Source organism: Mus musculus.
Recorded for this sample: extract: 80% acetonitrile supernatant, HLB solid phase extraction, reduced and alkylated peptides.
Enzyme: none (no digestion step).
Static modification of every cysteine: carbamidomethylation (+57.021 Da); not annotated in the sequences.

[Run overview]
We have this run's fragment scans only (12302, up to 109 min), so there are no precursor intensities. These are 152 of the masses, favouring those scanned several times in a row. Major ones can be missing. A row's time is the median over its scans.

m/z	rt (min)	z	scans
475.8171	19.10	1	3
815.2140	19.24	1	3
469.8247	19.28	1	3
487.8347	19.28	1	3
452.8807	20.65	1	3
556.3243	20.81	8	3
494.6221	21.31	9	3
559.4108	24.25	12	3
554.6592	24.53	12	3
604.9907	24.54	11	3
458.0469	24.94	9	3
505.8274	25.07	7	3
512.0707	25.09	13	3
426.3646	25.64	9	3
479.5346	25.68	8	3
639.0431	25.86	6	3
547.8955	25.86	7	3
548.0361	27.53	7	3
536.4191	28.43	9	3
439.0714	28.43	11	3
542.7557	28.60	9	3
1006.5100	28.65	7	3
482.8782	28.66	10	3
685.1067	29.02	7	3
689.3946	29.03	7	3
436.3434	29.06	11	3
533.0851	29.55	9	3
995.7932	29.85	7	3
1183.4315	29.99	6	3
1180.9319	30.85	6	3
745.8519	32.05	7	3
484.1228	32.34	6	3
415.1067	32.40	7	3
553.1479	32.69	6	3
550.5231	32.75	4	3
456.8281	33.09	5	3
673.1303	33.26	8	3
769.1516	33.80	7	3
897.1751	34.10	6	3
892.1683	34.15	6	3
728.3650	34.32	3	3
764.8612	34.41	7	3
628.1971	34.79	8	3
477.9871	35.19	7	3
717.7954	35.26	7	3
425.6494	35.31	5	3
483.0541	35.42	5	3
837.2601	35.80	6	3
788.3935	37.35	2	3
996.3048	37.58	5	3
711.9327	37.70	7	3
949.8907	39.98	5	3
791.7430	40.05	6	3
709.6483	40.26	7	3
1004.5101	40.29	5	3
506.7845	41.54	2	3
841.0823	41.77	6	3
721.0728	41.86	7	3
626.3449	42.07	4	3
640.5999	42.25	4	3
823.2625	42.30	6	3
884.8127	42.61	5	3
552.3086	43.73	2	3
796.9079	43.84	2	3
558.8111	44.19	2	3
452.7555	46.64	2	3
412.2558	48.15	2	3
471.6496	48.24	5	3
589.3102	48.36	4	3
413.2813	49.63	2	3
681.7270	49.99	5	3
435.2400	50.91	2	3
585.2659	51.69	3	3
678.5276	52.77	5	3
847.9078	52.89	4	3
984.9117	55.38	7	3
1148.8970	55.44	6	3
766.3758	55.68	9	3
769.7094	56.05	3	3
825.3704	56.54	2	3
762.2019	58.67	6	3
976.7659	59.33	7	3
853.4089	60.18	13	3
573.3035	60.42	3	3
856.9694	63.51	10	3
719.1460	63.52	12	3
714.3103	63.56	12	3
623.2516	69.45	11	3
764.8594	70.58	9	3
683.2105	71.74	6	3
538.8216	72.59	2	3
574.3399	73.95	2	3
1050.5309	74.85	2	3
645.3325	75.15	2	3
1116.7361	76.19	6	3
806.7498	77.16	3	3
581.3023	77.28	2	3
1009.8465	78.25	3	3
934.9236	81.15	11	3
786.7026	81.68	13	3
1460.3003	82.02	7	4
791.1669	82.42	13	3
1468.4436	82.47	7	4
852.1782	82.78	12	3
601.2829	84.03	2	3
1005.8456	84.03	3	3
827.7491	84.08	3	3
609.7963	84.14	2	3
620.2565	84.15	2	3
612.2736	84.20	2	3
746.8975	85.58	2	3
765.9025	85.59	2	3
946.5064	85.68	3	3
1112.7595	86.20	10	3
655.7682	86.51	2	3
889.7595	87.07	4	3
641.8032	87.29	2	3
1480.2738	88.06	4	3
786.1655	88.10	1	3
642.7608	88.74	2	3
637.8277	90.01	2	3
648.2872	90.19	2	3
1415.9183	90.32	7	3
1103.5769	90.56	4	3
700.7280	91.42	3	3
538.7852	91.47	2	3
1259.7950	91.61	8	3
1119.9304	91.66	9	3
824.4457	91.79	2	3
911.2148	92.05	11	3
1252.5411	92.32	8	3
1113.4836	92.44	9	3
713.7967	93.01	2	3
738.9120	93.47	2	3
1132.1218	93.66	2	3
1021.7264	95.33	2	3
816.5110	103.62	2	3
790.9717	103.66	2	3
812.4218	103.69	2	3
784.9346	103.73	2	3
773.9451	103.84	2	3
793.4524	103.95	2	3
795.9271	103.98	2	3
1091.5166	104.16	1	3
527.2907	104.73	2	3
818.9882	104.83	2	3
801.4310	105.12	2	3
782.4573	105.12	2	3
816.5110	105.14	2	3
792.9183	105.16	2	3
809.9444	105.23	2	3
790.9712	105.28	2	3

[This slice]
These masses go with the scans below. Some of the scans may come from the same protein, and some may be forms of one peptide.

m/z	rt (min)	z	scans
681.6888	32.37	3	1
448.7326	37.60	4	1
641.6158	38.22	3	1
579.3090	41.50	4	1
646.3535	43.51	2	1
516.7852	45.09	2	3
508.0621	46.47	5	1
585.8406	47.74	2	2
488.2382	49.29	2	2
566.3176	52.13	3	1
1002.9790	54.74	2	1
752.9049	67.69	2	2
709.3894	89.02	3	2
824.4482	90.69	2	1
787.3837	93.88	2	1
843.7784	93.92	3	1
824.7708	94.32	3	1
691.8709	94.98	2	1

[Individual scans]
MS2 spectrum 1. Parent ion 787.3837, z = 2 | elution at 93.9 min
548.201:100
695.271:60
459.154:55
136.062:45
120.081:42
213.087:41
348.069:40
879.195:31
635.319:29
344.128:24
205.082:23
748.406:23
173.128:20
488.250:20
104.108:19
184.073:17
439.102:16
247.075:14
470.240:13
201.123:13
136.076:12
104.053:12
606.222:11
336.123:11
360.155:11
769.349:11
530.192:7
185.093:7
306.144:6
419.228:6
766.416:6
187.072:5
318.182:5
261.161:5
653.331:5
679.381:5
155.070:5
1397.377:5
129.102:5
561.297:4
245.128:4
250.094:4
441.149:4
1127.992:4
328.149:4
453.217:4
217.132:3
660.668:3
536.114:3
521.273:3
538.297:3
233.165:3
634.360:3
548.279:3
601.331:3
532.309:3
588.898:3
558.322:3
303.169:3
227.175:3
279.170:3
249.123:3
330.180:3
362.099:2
Fragment matches: 205.082 [y2]; 336.123 [y3]; 548.201 [y5]; 695.271 [y6]; 201.123 [b2]; 653.331 [b6]; 766.416 [b7]; 187.072 [y2-18]; 530.192 [y5-18]; 330.180 [b3-18]; 488.250 [b5-18]; 635.319 [b6-18]; 748.406 [b7-18]; 173.128 [a2]; 185.093 [internal PD-28]; 213.087 [internal PD]; 217.132 [internal FP-28]; 227.175 [internal LL]; 233.165 [internal IF-28]; 245.128 [internal FP]; 247.075 [internal DM]; 249.123 [internal FT]; 261.161 [internal IF]; 306.144 [internal FTG]; 318.182 [internal GFL]; 344.128 [internal PDM]; 360.155 [internal FPD]; 362.099 [internal DMD]; 419.228 [internal IFTG]; 453.217 [internal FTGF]; 459.154 [internal PDMD]; 104.053 [imm M]; 120.081 [imm F]
Interpretation: SIFTGFLLFPDMDA, high, 99%
Source protein: Complement C1q subcomponent subunit B (C1qb, P14106)

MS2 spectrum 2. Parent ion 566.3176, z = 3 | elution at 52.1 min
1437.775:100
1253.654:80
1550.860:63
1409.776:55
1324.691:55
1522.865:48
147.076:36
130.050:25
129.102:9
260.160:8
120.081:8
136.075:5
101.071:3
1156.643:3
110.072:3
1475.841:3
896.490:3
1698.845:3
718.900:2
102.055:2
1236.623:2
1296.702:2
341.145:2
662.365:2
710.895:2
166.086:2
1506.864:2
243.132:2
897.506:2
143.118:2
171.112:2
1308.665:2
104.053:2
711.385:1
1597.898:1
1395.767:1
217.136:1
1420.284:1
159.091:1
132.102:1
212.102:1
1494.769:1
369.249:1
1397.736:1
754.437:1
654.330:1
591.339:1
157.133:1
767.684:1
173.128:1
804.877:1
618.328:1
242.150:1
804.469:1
Fragment matches: 147.076 [y1]; 260.160 [y2]; 897.506 [y9]; 171.112 [b2]; 1253.654 [b11]; 1324.691 [b12]; 1437.775 [b13]; 1550.860 [b14]; 130.050 [y1-17]; 242.150 [y2-18]; 243.132 [y2-17]; 896.490 [b7-17]; 1236.623 [b11-17]; 618.328 [b11-18^2+]; 654.330 [b12-17^2+]; 143.118 [a2]; 1296.702 [a12]; 1409.776 [a13]; 1522.865 [a14]; 341.145 [internal PAGD]; 101.071 [imm Q]; 104.053 [imm M]; 159.091 [imm W]
Interpretation: AVMRRWLPAGDALLQ, high, 99%
Source protein: Elongation factor 2 (Eef2, P58252)

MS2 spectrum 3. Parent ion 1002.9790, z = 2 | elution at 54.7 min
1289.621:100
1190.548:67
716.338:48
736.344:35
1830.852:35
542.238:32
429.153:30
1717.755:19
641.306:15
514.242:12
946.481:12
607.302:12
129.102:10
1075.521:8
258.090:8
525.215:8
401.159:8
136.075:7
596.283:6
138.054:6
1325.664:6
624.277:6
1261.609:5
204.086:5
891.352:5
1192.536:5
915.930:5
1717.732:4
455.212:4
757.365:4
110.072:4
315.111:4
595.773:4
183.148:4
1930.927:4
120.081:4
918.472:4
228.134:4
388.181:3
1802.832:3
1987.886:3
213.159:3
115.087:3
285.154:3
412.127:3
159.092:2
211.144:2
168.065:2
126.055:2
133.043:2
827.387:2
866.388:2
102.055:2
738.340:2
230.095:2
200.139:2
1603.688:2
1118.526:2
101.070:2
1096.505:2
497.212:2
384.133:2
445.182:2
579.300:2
Fragment matches: 716.338 [y7]; 607.302 [b5]; 736.344 [b6]; 946.481 [b8]; 1075.521 [b9]; 1190.548 [b10]; 595.773 [b10^2+]; 1289.621 [b11]; 1717.755 [b15]; 1830.852 [b16]; 915.930 [b16^2+]; 183.148 [internal PI-28]; 200.139 [internal NI-28]; 211.144 [internal PI]; 213.159 [internal IV]; 228.134 [internal NI]; 230.095 [internal PC-28]; 258.090 [internal PC]; 285.154 [internal GNI]; 315.111 [internal PCG]; 429.153 [internal PCGN]; 455.212 [internal PIED]; 542.238 [internal PCGNI]; 641.306 [internal PCGNIV]; 102.055 [imm E]; 133.043 [imm C(cam)]; 136.075 [imm Y]
Interpretation: MGRYVEPIEDVPCGNIVG, fairly high, 90%
Source protein: Elongation factor 2 (Eef2, P58252)

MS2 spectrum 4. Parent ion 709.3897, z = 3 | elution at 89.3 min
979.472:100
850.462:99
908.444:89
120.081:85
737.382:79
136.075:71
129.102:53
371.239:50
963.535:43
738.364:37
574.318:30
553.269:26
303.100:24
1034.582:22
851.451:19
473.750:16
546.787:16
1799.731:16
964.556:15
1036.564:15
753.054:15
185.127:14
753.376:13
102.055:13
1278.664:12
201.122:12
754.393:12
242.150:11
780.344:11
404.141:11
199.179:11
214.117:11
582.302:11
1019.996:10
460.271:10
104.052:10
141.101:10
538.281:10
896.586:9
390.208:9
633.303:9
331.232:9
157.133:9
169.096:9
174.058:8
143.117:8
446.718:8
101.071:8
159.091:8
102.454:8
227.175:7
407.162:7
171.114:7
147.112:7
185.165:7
Fragment matches: 147.112 [y1]; 331.232 [y3]; 460.271 [y4]; 574.318 [y5]; 737.382 [y6]; 850.462 [y7]; 963.535 [y8]; 1034.582 [y9]; 908.444 [b8]; 979.472 [b9]; 129.102 [y1-18]; 404.141 [b3-17]; 101.071 [a1]; 157.133 [internal AL-28]; 185.127 [internal AL]; 199.179 [internal LI-28]; 227.175 [internal LI]; 242.150 [internal LGA]; 102.055 [imm E]; 120.081 [imm F]; 136.075 [imm Y]
Interpretation: QEYVAFLGALALIYNEALK, high, 99%
Source protein: Protein S100-A6 (S100a6, P14069)

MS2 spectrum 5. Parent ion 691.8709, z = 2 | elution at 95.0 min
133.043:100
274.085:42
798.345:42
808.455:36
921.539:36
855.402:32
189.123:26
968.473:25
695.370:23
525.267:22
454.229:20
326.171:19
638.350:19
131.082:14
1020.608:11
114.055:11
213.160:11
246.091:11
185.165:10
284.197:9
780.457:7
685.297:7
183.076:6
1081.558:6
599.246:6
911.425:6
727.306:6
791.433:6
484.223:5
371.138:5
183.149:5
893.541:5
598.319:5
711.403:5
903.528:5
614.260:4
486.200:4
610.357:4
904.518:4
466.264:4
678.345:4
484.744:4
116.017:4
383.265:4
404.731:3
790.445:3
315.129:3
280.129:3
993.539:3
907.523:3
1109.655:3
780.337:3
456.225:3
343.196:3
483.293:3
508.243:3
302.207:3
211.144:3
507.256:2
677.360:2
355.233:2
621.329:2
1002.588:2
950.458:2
Fragment matches: 189.123 [y2]; 302.207 [y3]; 1109.655 [y11]; 114.055 [b1]; 274.085 [b2]; 371.138 [b3]; 484.223 [b4]; 599.246 [b5]; 727.306 [b6]; 798.345 [b7]; 911.425 [b8]; 284.197 [y3-18]; 780.337 [b7-18]; 246.091 [a2]; 456.225 [a4]; 315.129 [internal DQA]; 326.171 [internal PLD]; 355.233 [internal AIGL]; 383.265 [internal GLLV]; 454.229 [internal PLDQ]; 486.200 [internal CPLD]; 525.267 [internal PLDQA]; 638.350 [internal PLDQAI]; 133.043 [imm C(cam)]
Interpretation: (+42.01)-ACPLDQAIGLLVA, high, 99%
Source protein: Protein S100-A6 (S100a6, P14069)

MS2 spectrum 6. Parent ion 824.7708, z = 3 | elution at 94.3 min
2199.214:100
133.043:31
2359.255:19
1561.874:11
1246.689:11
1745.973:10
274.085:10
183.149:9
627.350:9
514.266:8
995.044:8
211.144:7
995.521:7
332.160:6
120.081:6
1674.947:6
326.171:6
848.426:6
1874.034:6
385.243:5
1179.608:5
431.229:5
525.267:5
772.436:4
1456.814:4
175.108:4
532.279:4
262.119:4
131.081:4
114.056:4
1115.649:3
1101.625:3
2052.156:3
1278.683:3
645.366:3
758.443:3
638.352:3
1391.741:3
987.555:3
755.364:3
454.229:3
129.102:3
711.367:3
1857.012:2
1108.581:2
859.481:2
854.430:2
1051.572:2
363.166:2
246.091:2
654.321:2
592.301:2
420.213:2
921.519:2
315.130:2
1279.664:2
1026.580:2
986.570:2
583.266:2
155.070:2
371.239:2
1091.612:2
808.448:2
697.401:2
Compared with scan 5, this peptide measures about 1089.56 Da heavier. Recurring here: scan 5's b1 and b2. Moved by the same mass: scan 5's y2 to 1278.683 (y11 here), y3 to 1391.741 (y12 here), y11 to 2199.214 (y20 here).
Fragment matches: 420.213 [y4]; 583.266 [y5]; 711.367 [y6]; 848.426 [y7]; 1108.581 [y9]; 1179.608 [y10]; 1278.683 [y11]; 1391.741 [y12]; 1561.874 [y14]; 1674.947 [y15]; 1745.973 [y16]; 1874.034 [y17]; 995.044 [y18^2+]; 1051.572 [y19^2+]; 2199.214 [y20]; 2359.255 [y21]; 114.056 [b1]; 274.085 [b2]; 772.436 [y14-18^2+]; 1857.012 [y17-17]; 1091.612 [y20-17^2+]; 246.091 [a2]; 183.149 [internal PL-28]; 211.144 [internal PL]; 315.130 [internal DQA]; 326.171 [internal PLD]; 454.229 [internal PLDQ]; 525.267 [internal PLDQA]; 638.352 [internal PLDQAI]; 120.081 [imm F]; 133.043 [imm C(cam)]
Interpretation: (+42.01)-ACPLDQAIGLLVAIFHKYSGKE, high, 99%
Source protein: Protein S100-A6 (S100a6, P14069)

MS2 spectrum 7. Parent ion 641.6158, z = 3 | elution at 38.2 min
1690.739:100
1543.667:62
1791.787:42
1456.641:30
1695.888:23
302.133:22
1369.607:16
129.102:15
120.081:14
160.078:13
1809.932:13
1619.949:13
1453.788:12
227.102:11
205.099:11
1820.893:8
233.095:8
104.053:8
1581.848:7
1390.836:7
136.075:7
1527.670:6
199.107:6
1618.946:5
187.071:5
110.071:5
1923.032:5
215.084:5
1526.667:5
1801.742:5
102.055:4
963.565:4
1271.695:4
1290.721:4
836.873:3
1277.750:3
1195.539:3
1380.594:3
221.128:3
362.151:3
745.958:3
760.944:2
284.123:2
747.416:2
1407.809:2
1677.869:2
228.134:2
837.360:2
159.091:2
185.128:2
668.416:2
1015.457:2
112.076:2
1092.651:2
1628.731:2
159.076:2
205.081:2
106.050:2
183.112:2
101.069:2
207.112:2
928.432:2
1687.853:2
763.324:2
Fragment matches: 1195.539 [y10]; 1369.607 [y12]; 1456.641 [y13]; 1543.667 [y14]; 1690.739 [y15]; 1791.787 [y16]; 233.095 [b2]; 928.432 [y8-17]; 1015.457 [y9-17]; 836.873 [y15-18^2+]; 837.360 [y15-17^2+]; 215.084 [b2-18]; 362.151 [b3-18]; 205.099 [a2]; 104.053 [imm M]; 120.081 [imm F]; 136.075 [imm Y]
Interpretation: MTFSSSSYSSSGYGRRY, fairly high, 90%
Source protein: Plectin (Plec, Q9QXS1)
Looks chimeric with: LNNQYRPTGPNPRVPLS [z=3] - 106.050 [y1]; 228.134 [b2]; 1290.721 [y12]; 1453.788 [y13]; 1581.848 [y14]; 1695.888 [y15]; 1809.932 [y16]

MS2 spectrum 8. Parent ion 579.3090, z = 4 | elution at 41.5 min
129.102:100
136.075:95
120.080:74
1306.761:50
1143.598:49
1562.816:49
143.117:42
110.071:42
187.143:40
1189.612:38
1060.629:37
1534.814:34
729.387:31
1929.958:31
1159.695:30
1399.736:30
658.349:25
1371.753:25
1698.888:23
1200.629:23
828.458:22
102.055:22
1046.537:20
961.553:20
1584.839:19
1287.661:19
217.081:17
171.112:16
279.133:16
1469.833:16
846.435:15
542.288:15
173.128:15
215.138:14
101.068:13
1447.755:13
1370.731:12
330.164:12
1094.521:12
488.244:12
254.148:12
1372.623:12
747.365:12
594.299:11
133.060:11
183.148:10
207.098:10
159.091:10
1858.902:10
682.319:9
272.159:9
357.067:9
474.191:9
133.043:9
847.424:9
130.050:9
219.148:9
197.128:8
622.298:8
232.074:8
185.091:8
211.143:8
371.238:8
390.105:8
Fragment matches: 961.553 [y8]; 1060.629 [y9]; 1159.695 [y10]; 1306.761 [y11]; 1469.833 [y12]; 1584.839 [y13]; 1698.888 [y14]; 1858.902 [y15]; 1929.958 [y16]; 171.112 [b2]; 272.159 [b3]; 129.102 [y1-18]; 254.148 [b3-18]; 143.117 [a2]; 390.105 [internal CND]; 120.080 [imm F]; 133.043 [imm C(cam)]; 136.075 [imm Y]
Interpretation: GLTIACNDYFVVNMKQKGKK, high, 99%
Source protein: Protein S100-A10 (S100a10, P08207)

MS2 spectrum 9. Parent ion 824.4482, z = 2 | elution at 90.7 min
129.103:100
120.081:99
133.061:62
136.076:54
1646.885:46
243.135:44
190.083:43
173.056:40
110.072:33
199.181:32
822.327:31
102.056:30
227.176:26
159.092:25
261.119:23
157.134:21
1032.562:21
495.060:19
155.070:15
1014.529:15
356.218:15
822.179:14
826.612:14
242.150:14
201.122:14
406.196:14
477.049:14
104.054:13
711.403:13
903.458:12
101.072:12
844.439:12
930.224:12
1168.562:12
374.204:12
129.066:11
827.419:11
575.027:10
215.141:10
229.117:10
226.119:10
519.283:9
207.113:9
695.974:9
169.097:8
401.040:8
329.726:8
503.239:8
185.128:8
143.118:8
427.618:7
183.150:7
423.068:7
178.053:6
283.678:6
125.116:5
Fragment matches: 133.061 [y1]; 190.083 [y2]; 261.119 [y3]; 374.204 [y4]; 844.439 [y8]; 227.176 [b2]; 356.218 [b3]; 519.283 [b4]; 1032.562 [b9]; 173.056 [y2-17]; 827.419 [y8-17]; 199.181 [a2]; 242.150 [internal LAG]; 406.196 [internal LEY]; 102.056 [imm E]; 136.076 [imm Y]
Interpretation: ILEYLTAEVLELAGN, high, 99%
Source protein: Histone H2A.Z (H2az1, P0C0S6) (or a close relative)

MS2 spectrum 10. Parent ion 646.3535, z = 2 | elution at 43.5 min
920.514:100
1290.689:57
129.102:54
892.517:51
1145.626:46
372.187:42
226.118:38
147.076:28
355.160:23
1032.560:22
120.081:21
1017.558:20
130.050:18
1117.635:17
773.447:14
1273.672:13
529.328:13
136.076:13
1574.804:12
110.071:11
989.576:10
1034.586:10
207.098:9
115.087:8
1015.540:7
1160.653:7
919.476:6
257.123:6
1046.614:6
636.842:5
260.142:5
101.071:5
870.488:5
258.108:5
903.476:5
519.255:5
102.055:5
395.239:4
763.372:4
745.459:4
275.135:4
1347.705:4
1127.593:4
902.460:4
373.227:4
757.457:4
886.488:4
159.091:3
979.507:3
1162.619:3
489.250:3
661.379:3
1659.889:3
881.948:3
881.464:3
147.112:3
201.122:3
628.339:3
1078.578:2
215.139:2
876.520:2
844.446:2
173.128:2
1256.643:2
Fragment matches: 147.076 [y1]; 275.135 [y2]; 372.187 [y3]; 519.255 [y4]; 763.372 [y6]; 919.476 [y7]; 1032.560 [y8]; 1160.653 [y9]; 260.142 [b2]; 373.227 [b3]; 529.328 [b4]; 773.447 [b6]; 920.514 [b7]; 1145.626 [b9]; 130.050 [y1-17]; 257.123 [y2-18]; 258.108 [y2-17]; 355.160 [y3-17]; 1015.540 [y8-17]; 892.517 [a7]; 1117.635 [a9]; 226.118 [internal PQ]; 489.250 [internal PFFP]; 101.071 [imm Q]; 120.081 [imm F]
Interpretation: MKIRPFFPQQ, high, 99%
Source protein: Fibrinogen beta chain (Fgb, Q8K0E8)

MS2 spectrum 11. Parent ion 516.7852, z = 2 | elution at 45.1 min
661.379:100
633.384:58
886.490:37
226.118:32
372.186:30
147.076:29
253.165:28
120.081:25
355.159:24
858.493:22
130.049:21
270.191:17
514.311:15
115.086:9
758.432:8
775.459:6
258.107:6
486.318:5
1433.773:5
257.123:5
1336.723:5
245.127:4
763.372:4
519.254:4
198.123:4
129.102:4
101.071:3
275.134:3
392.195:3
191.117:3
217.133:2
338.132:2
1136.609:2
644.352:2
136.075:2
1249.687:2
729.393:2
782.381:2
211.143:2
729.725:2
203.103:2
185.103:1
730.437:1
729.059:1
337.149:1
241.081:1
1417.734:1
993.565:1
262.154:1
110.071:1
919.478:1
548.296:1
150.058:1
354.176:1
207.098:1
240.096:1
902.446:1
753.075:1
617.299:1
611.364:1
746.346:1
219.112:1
Compared with scan 10, this peptide measures about 259.14 Da lighter. The peaks in common include that scan's y1, y2, y3, y4, y6 and y7. Shifted by that mass: that scan's b4 to 270.191 (b2 here), b6 to 514.311 (b4 here), b7 to 661.379 (b5 here), b9 to 886.490 (b7 here).
Fragment matches: 147.076 [y1]; 275.134 [y2]; 372.186 [y3]; 519.254 [y4]; 763.372 [y6]; 919.478 [y7]; 270.191 [b2]; 514.311 [b4]; 661.379 [b5]; 758.432 [b6]; 886.490 [b7]; 130.049 [y1-17]; 257.123 [y2-18]; 258.107 [y2-17]; 354.176 [y3-18]; 355.159 [y3-17]; 746.346 [y6-17]; 902.446 [y7-17]; 253.165 [b2-17]; 644.352 [b5-17]; 486.318 [a4]; 633.384 [a5]; 730.437 [a6]; 858.493 [a7]; 198.123 [internal PQ-28]; 217.133 [internal PF-28]; 226.118 [internal PQ]; 245.127 [internal PF]; 392.195 [internal PFF]; 548.296 [internal RPFF]; 101.071 [imm Q]; 120.081 [imm F]
Interpretation: IRPFFPQQ, fairly high, 95%
Source protein: Fibrinogen beta chain (Fgb, Q8K0E8)

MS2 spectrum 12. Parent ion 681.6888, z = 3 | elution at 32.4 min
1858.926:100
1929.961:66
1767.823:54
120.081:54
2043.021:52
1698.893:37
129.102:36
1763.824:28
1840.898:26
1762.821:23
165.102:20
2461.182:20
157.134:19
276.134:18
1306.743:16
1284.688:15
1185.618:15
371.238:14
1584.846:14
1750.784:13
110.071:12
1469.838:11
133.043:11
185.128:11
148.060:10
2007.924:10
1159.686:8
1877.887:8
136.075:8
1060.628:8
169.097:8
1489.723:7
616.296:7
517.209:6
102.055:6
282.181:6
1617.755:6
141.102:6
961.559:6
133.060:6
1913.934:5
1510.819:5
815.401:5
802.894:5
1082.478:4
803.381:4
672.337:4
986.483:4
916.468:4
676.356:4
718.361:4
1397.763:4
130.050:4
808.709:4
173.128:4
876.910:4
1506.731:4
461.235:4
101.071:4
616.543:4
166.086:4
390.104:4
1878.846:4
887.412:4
Relative to scan 8, the neutral mass is about 271.16 Da lighter. The peaks in common include that scan's y8, y9, y10, y12, y13, y14, y15 and y16.
Fragment matches: 961.559 [y8]; 1060.628 [y9]; 1159.686 [y10]; 1469.838 [y12]; 1584.846 [y13]; 1698.893 [y14]; 1858.926 [y15]; 1929.961 [y16]; 185.128 [b2]; 129.102 [y1-18]; 1840.898 [y15-18]; 157.134 [a2]; 390.104 [internal CND]; 101.071 [imm Q]; 120.081 [imm F]; 133.043 [imm C(cam)]; 136.075 [imm Y]
Interpretation: IACNDYFVVNMKQKGKK, high, 99%
Source protein: Protein S100-A10 (S100a10, P08207)

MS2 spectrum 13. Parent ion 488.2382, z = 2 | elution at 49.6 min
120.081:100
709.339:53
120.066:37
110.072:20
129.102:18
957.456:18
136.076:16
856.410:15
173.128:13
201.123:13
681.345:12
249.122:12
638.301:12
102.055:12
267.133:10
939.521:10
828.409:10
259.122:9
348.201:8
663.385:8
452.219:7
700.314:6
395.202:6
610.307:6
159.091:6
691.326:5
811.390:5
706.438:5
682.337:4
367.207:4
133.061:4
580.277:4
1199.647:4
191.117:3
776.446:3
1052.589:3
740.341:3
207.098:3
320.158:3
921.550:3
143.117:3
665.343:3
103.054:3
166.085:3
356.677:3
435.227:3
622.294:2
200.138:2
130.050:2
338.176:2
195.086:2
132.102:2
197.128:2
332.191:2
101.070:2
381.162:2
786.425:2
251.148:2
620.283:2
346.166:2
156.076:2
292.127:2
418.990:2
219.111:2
Fragment matches: 120.066 [y1]; 267.133 [y2]; 338.176 [y3]; 395.202 [b4]; 452.219 [b5]; 638.301 [b6]; 709.339 [b7]; 856.410 [b8]; 102.055 [y1-18]; 249.122 [y2-18]; 320.158 [y3-18]; 700.314 [y6-18]; 620.283 [b6-18]; 691.326 [b7-18]; 346.166 [b7-18^2+]; 367.207 [a4]; 610.307 [a6]; 681.345 [a7]; 828.409 [a8]; 191.117 [internal AF-28]; 195.086 [internal HG]; 219.111 [internal AF]; 251.148 [internal LH]; 110.072 [imm H]; 120.081 [imm F]; 159.091 [imm W]
Interpretation: SGLHGWAFT, fairly high, 95%
Source protein: Elongation factor 2 (Eef2, P58252)

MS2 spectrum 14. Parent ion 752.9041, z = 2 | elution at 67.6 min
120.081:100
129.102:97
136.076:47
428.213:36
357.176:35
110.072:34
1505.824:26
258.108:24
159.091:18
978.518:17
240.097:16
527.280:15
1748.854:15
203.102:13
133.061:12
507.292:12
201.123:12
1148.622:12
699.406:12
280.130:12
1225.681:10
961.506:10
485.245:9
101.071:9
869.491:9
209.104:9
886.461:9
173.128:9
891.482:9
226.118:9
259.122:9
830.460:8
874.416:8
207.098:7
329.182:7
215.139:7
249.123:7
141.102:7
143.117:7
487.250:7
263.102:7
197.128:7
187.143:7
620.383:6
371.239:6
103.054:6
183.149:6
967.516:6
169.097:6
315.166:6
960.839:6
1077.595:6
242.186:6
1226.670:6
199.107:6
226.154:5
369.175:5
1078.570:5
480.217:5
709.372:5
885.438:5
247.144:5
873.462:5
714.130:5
Fragment matches: 133.061 [y1]; 280.130 [y2]; 507.292 [y4]; 620.383 [y5]; 891.482 [y8]; 978.518 [y9]; 1077.595 [y10]; 1148.622 [y11]; 258.108 [b3]; 357.176 [b4]; 428.213 [b5]; 527.280 [b6]; 885.438 [b10]; 1225.681 [b13]; 263.102 [y2-17]; 961.506 [y9-17]; 240.097 [b3-18]; 329.182 [a4]; 315.166 [internal SGVA]; 120.081 [imm F]
Interpretation: (+42.01)-ASGVAVSDGVIKVFN, high, 99%
Source protein: Cofilin-1 (Cfl1, P18760)

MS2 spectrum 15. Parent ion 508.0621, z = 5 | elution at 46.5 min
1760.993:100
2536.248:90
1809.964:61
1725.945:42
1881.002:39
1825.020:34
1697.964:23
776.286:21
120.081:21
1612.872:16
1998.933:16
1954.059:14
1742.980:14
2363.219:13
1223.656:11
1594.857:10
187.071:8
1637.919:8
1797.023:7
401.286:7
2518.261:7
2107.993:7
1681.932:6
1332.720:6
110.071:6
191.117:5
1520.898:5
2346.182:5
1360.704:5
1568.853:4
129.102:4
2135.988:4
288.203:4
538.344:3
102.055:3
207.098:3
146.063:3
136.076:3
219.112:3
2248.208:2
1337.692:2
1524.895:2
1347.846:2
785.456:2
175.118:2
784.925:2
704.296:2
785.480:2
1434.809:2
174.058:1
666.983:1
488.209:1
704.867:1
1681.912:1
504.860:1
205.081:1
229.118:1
Fragment matches: 175.118 [y1]; 288.203 [y2]; 401.286 [y3]; 538.344 [y4]; 1760.993 [y15]; 2248.208 [y19]; 2363.219 [y20]; 174.058 [b1]; 776.286 [b6]; 1998.933 [b17]; 666.983 [b17^3+]; 2135.988 [b18]; 1742.980 [y15-18]; 2346.182 [y20-17]; 146.063 [a1]; 2107.993 [a18]; 488.209 [internal DSER]; 102.055 [imm E]; 110.071 [imm H]
Interpretation: (+42.01)-MDSERDVRAQLQRAGQDHLLR, fairly high, 90%
Source protein: UDP-N-acetylhexosamine pyrophosphorylase-like protein 1 (Uap1l1, Q3TW96)

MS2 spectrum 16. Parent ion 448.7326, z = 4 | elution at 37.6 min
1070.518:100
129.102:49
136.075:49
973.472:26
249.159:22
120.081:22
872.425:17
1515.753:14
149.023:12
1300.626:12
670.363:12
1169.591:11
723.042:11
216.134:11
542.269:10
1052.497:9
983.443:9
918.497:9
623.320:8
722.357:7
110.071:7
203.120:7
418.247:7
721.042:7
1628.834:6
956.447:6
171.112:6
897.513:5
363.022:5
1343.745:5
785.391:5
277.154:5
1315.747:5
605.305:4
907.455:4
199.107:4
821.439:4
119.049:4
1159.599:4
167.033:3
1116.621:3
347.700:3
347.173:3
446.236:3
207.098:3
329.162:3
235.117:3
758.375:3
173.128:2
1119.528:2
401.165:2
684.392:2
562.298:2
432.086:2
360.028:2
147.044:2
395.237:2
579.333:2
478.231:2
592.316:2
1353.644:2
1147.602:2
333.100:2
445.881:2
Fragment matches: 542.269 [y4]; 670.363 [y5]; 785.391 [y6]; 872.425 [y7]; 973.472 [y8]; 1070.518 [y9]; 1169.591 [y10]; 1300.626 [y11]; 1515.753 [y13]; 758.375 [y13^2+]; 1628.834 [y14]; 277.154 [b2]; 623.320 [b5]; 956.447 [y8-17]; 478.231 [y8-18^2+]; 1052.497 [y9-18]; 605.305 [b5-18]; 249.159 [a2]; 171.112 [internal PT-28]; 199.107 [internal PT]; 216.134 [internal SK]; 329.162 [internal SKM-18]; 347.173 [internal SKM]; 401.165 [internal PTSD]; 120.081 [imm F]; 136.075 [imm Y]
Interpretation: YISKMVPTSDKGRFY, high, 99%
Source protein: Elongation factor 2 (Eef2, P58252)

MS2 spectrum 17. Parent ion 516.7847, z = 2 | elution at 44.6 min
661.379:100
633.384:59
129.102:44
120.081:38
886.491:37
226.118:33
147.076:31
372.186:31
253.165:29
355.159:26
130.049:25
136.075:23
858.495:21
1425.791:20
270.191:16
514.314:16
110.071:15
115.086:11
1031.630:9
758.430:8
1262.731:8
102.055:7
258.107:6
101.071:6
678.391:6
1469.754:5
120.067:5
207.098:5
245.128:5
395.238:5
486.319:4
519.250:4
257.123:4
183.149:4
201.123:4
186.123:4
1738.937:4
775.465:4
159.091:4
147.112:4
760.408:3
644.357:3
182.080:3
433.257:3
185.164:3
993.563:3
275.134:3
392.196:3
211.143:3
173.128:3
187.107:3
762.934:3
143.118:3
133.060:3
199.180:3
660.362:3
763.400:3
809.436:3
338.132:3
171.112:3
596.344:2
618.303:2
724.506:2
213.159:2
Same precursor as scan 11. The peaks in common include that scan's b4, b5, b6, b7, y1, y2, y3 and y4.
Fragment matches: 147.076 [y1]; 275.134 [y2]; 372.186 [y3]; 519.250 [y4]; 270.191 [b2]; 514.314 [b4]; 661.379 [b5]; 758.430 [b6]; 886.491 [b7]; 130.049 [y1-17]; 257.123 [y2-18]; 258.107 [y2-17]; 355.159 [y3-17]; 253.165 [b2-17]; 644.357 [b5-17]; 486.319 [a4]; 633.384 [a5]; 858.495 [a7]; 226.118 [internal PQ]; 245.128 [internal PF]; 392.196 [internal PFF]; 101.071 [imm Q]; 120.081 [imm F]
Interpretation: IRPFFPQQ, fairly high, 95%
Source protein: Fibrinogen beta chain (Fgb, Q8K0E8)

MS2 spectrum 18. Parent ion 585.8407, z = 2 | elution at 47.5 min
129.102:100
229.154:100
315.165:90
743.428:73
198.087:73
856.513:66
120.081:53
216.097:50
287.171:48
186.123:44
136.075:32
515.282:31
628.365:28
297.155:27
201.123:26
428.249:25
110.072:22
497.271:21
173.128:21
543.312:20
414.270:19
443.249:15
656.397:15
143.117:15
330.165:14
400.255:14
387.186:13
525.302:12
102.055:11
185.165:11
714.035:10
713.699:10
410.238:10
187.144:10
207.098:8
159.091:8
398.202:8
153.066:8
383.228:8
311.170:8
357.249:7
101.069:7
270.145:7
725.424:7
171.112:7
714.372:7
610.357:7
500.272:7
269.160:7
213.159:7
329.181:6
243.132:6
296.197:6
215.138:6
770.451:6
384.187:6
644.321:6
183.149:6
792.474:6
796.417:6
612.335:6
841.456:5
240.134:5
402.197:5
Fragment matches: 229.154 [y2]; 357.249 [y3]; 414.270 [y4]; 543.312 [y5]; 656.397 [y6]; 743.428 [y7]; 856.513 [y8]; 216.097 [b3]; 315.165 [b4]; 428.249 [b5]; 515.282 [b6]; 628.365 [b7]; 525.302 [y5-18]; 725.424 [y7-18]; 198.087 [b3-18]; 297.155 [b4-18]; 410.238 [b5-18]; 497.271 [b6-18]; 610.357 [b7-18]; 796.417 [b9-18]; 287.171 [a4]; 400.255 [a5]; 143.117 [internal AV-28]; 171.112 [internal AV]; 173.128 [internal IS-28]; 185.165 [internal VI-28]; 186.123 [internal GK]; 201.123 [internal IS]; 213.159 [internal VI]; 215.138 [internal LE-28]; 243.132 [internal LE]; 330.165 [internal SLE]; 387.186 [internal SLEG]; 443.249 [internal ISLE]; 102.055 [imm E]
Interpretation: GSAVISLEGKPL, high, 99%
Source protein: Cofilin-1 (Cfl1, P18760)

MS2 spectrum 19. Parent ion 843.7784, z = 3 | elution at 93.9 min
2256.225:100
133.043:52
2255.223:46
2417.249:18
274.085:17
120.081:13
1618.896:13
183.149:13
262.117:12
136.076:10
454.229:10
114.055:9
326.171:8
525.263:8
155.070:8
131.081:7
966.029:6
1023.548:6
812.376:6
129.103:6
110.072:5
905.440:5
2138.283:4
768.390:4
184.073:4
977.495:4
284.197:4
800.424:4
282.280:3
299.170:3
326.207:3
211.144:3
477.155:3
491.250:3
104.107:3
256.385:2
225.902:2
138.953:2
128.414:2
Against scan 6, the neutral mass is about 57.02 Da heavier. Shared peaks include that scan's b1 and b2. Moved by the same mass, divided by the ion's charge: scan 6's y6 to 768.390 (y7 here), y7 to 905.440 (y8 here), y14 to 1618.896 (y15 here), y18^2+ to 1023.548 (y19^2+ here), y20 to 2256.225 (y21 here).
Fragment matches: 768.390 [y7]; 905.440 [y8]; 1618.896 [y15]; 966.029 [y18^2+]; 1023.548 [y19^2+]; 2256.225 [y21]; 114.055 [b1]; 274.085 [b2]; 183.149 [internal PL-28]; 211.144 [internal PL]; 284.197 [internal IGL]; 326.171 [internal PLD]; 454.229 [internal PLDQ]; 525.263 [internal PLDQA]; 110.072 [imm H]; 120.081 [imm F]; 133.043 [imm C(cam)]; 136.076 [imm Y]
Interpretation: (+42.01)-ACPLDQAIGLLVAIFHKYSGKEG, fairly high, 90%
Source protein: Protein S100-A6 (S100a6, P14069)

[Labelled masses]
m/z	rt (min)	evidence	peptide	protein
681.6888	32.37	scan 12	IACNDYFVVNMKQKGKK	S100a10
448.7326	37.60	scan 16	YISKMVPTSDKGRFY	Eef2
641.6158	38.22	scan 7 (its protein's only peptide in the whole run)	MTFSSSSYSSSGYGRRY	Plec (rests on one peptide)
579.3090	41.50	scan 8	GLTIACNDYFVVNMKQKGKK	S100a10
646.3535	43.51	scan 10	MKIRPFFPQQ	Fgb
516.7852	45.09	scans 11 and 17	IRPFFPQQ	Fgb
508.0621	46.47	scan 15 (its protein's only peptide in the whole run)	(+42.01)-MDSERDVRAQLQRAGQDHLLR	Uap1l1 (rests on one peptide)
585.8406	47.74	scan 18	GSAVISLEGKPL	Cfl1
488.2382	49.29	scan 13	SGLHGWAFT	Eef2
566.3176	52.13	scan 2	AVMRRWLPAGDALLQ	Eef2
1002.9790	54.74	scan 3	MGRYVEPIEDVPCGNIVG	Eef2
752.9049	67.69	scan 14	(+42.01)-ASGVAVSDGVIKVFN	Cfl1
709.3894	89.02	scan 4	QEYVAFLGALALIYNEALK	S100a6
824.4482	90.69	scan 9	ILEYLTAEVLELAGN	H2az1 (or a close relative)
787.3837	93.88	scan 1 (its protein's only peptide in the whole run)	SIFTGFLLFPDMDA	C1qb (rests on one peptide)
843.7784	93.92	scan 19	(+42.01)-ACPLDQAIGLLVAIFHKYSGKEG	S100a6
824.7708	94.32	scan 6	(+42.01)-ACPLDQAIGLLVAIFHKYSGKE	S100a6
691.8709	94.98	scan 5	(+42.01)-ACPLDQAIGLLVA	S100a6

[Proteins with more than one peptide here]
- Scans 2, 3, 13 and 16: 4 peptides of Elongation factor 2 (Eef2, P58252). These scans cover residues 216-224, 338-352, 397-411 and 454-471 of its 858 residues.
- Scans 4, 5, 6 and 19: 4 peptides of Protein S100-A6 (S100a6, P14069). These scans cover residues 2-24 and 71-89 of its 89 residues.
- Scans 8 and 12: 2 peptides of Protein S100-A10 (S100a10, P08207). These scans cover residues 78-97 of its 97 residues.
- Scans 10, 11 and 17: 2 peptides of Fibrinogen beta chain (Fgb, Q8K0E8). These scans cover residues 472-481 of its 481 residues.
- Scans 14 and 18: 2 peptides of Cofilin-1 (Cfl1, P18760). These scans cover residues 2-16 and 155-166 of its 166 residues.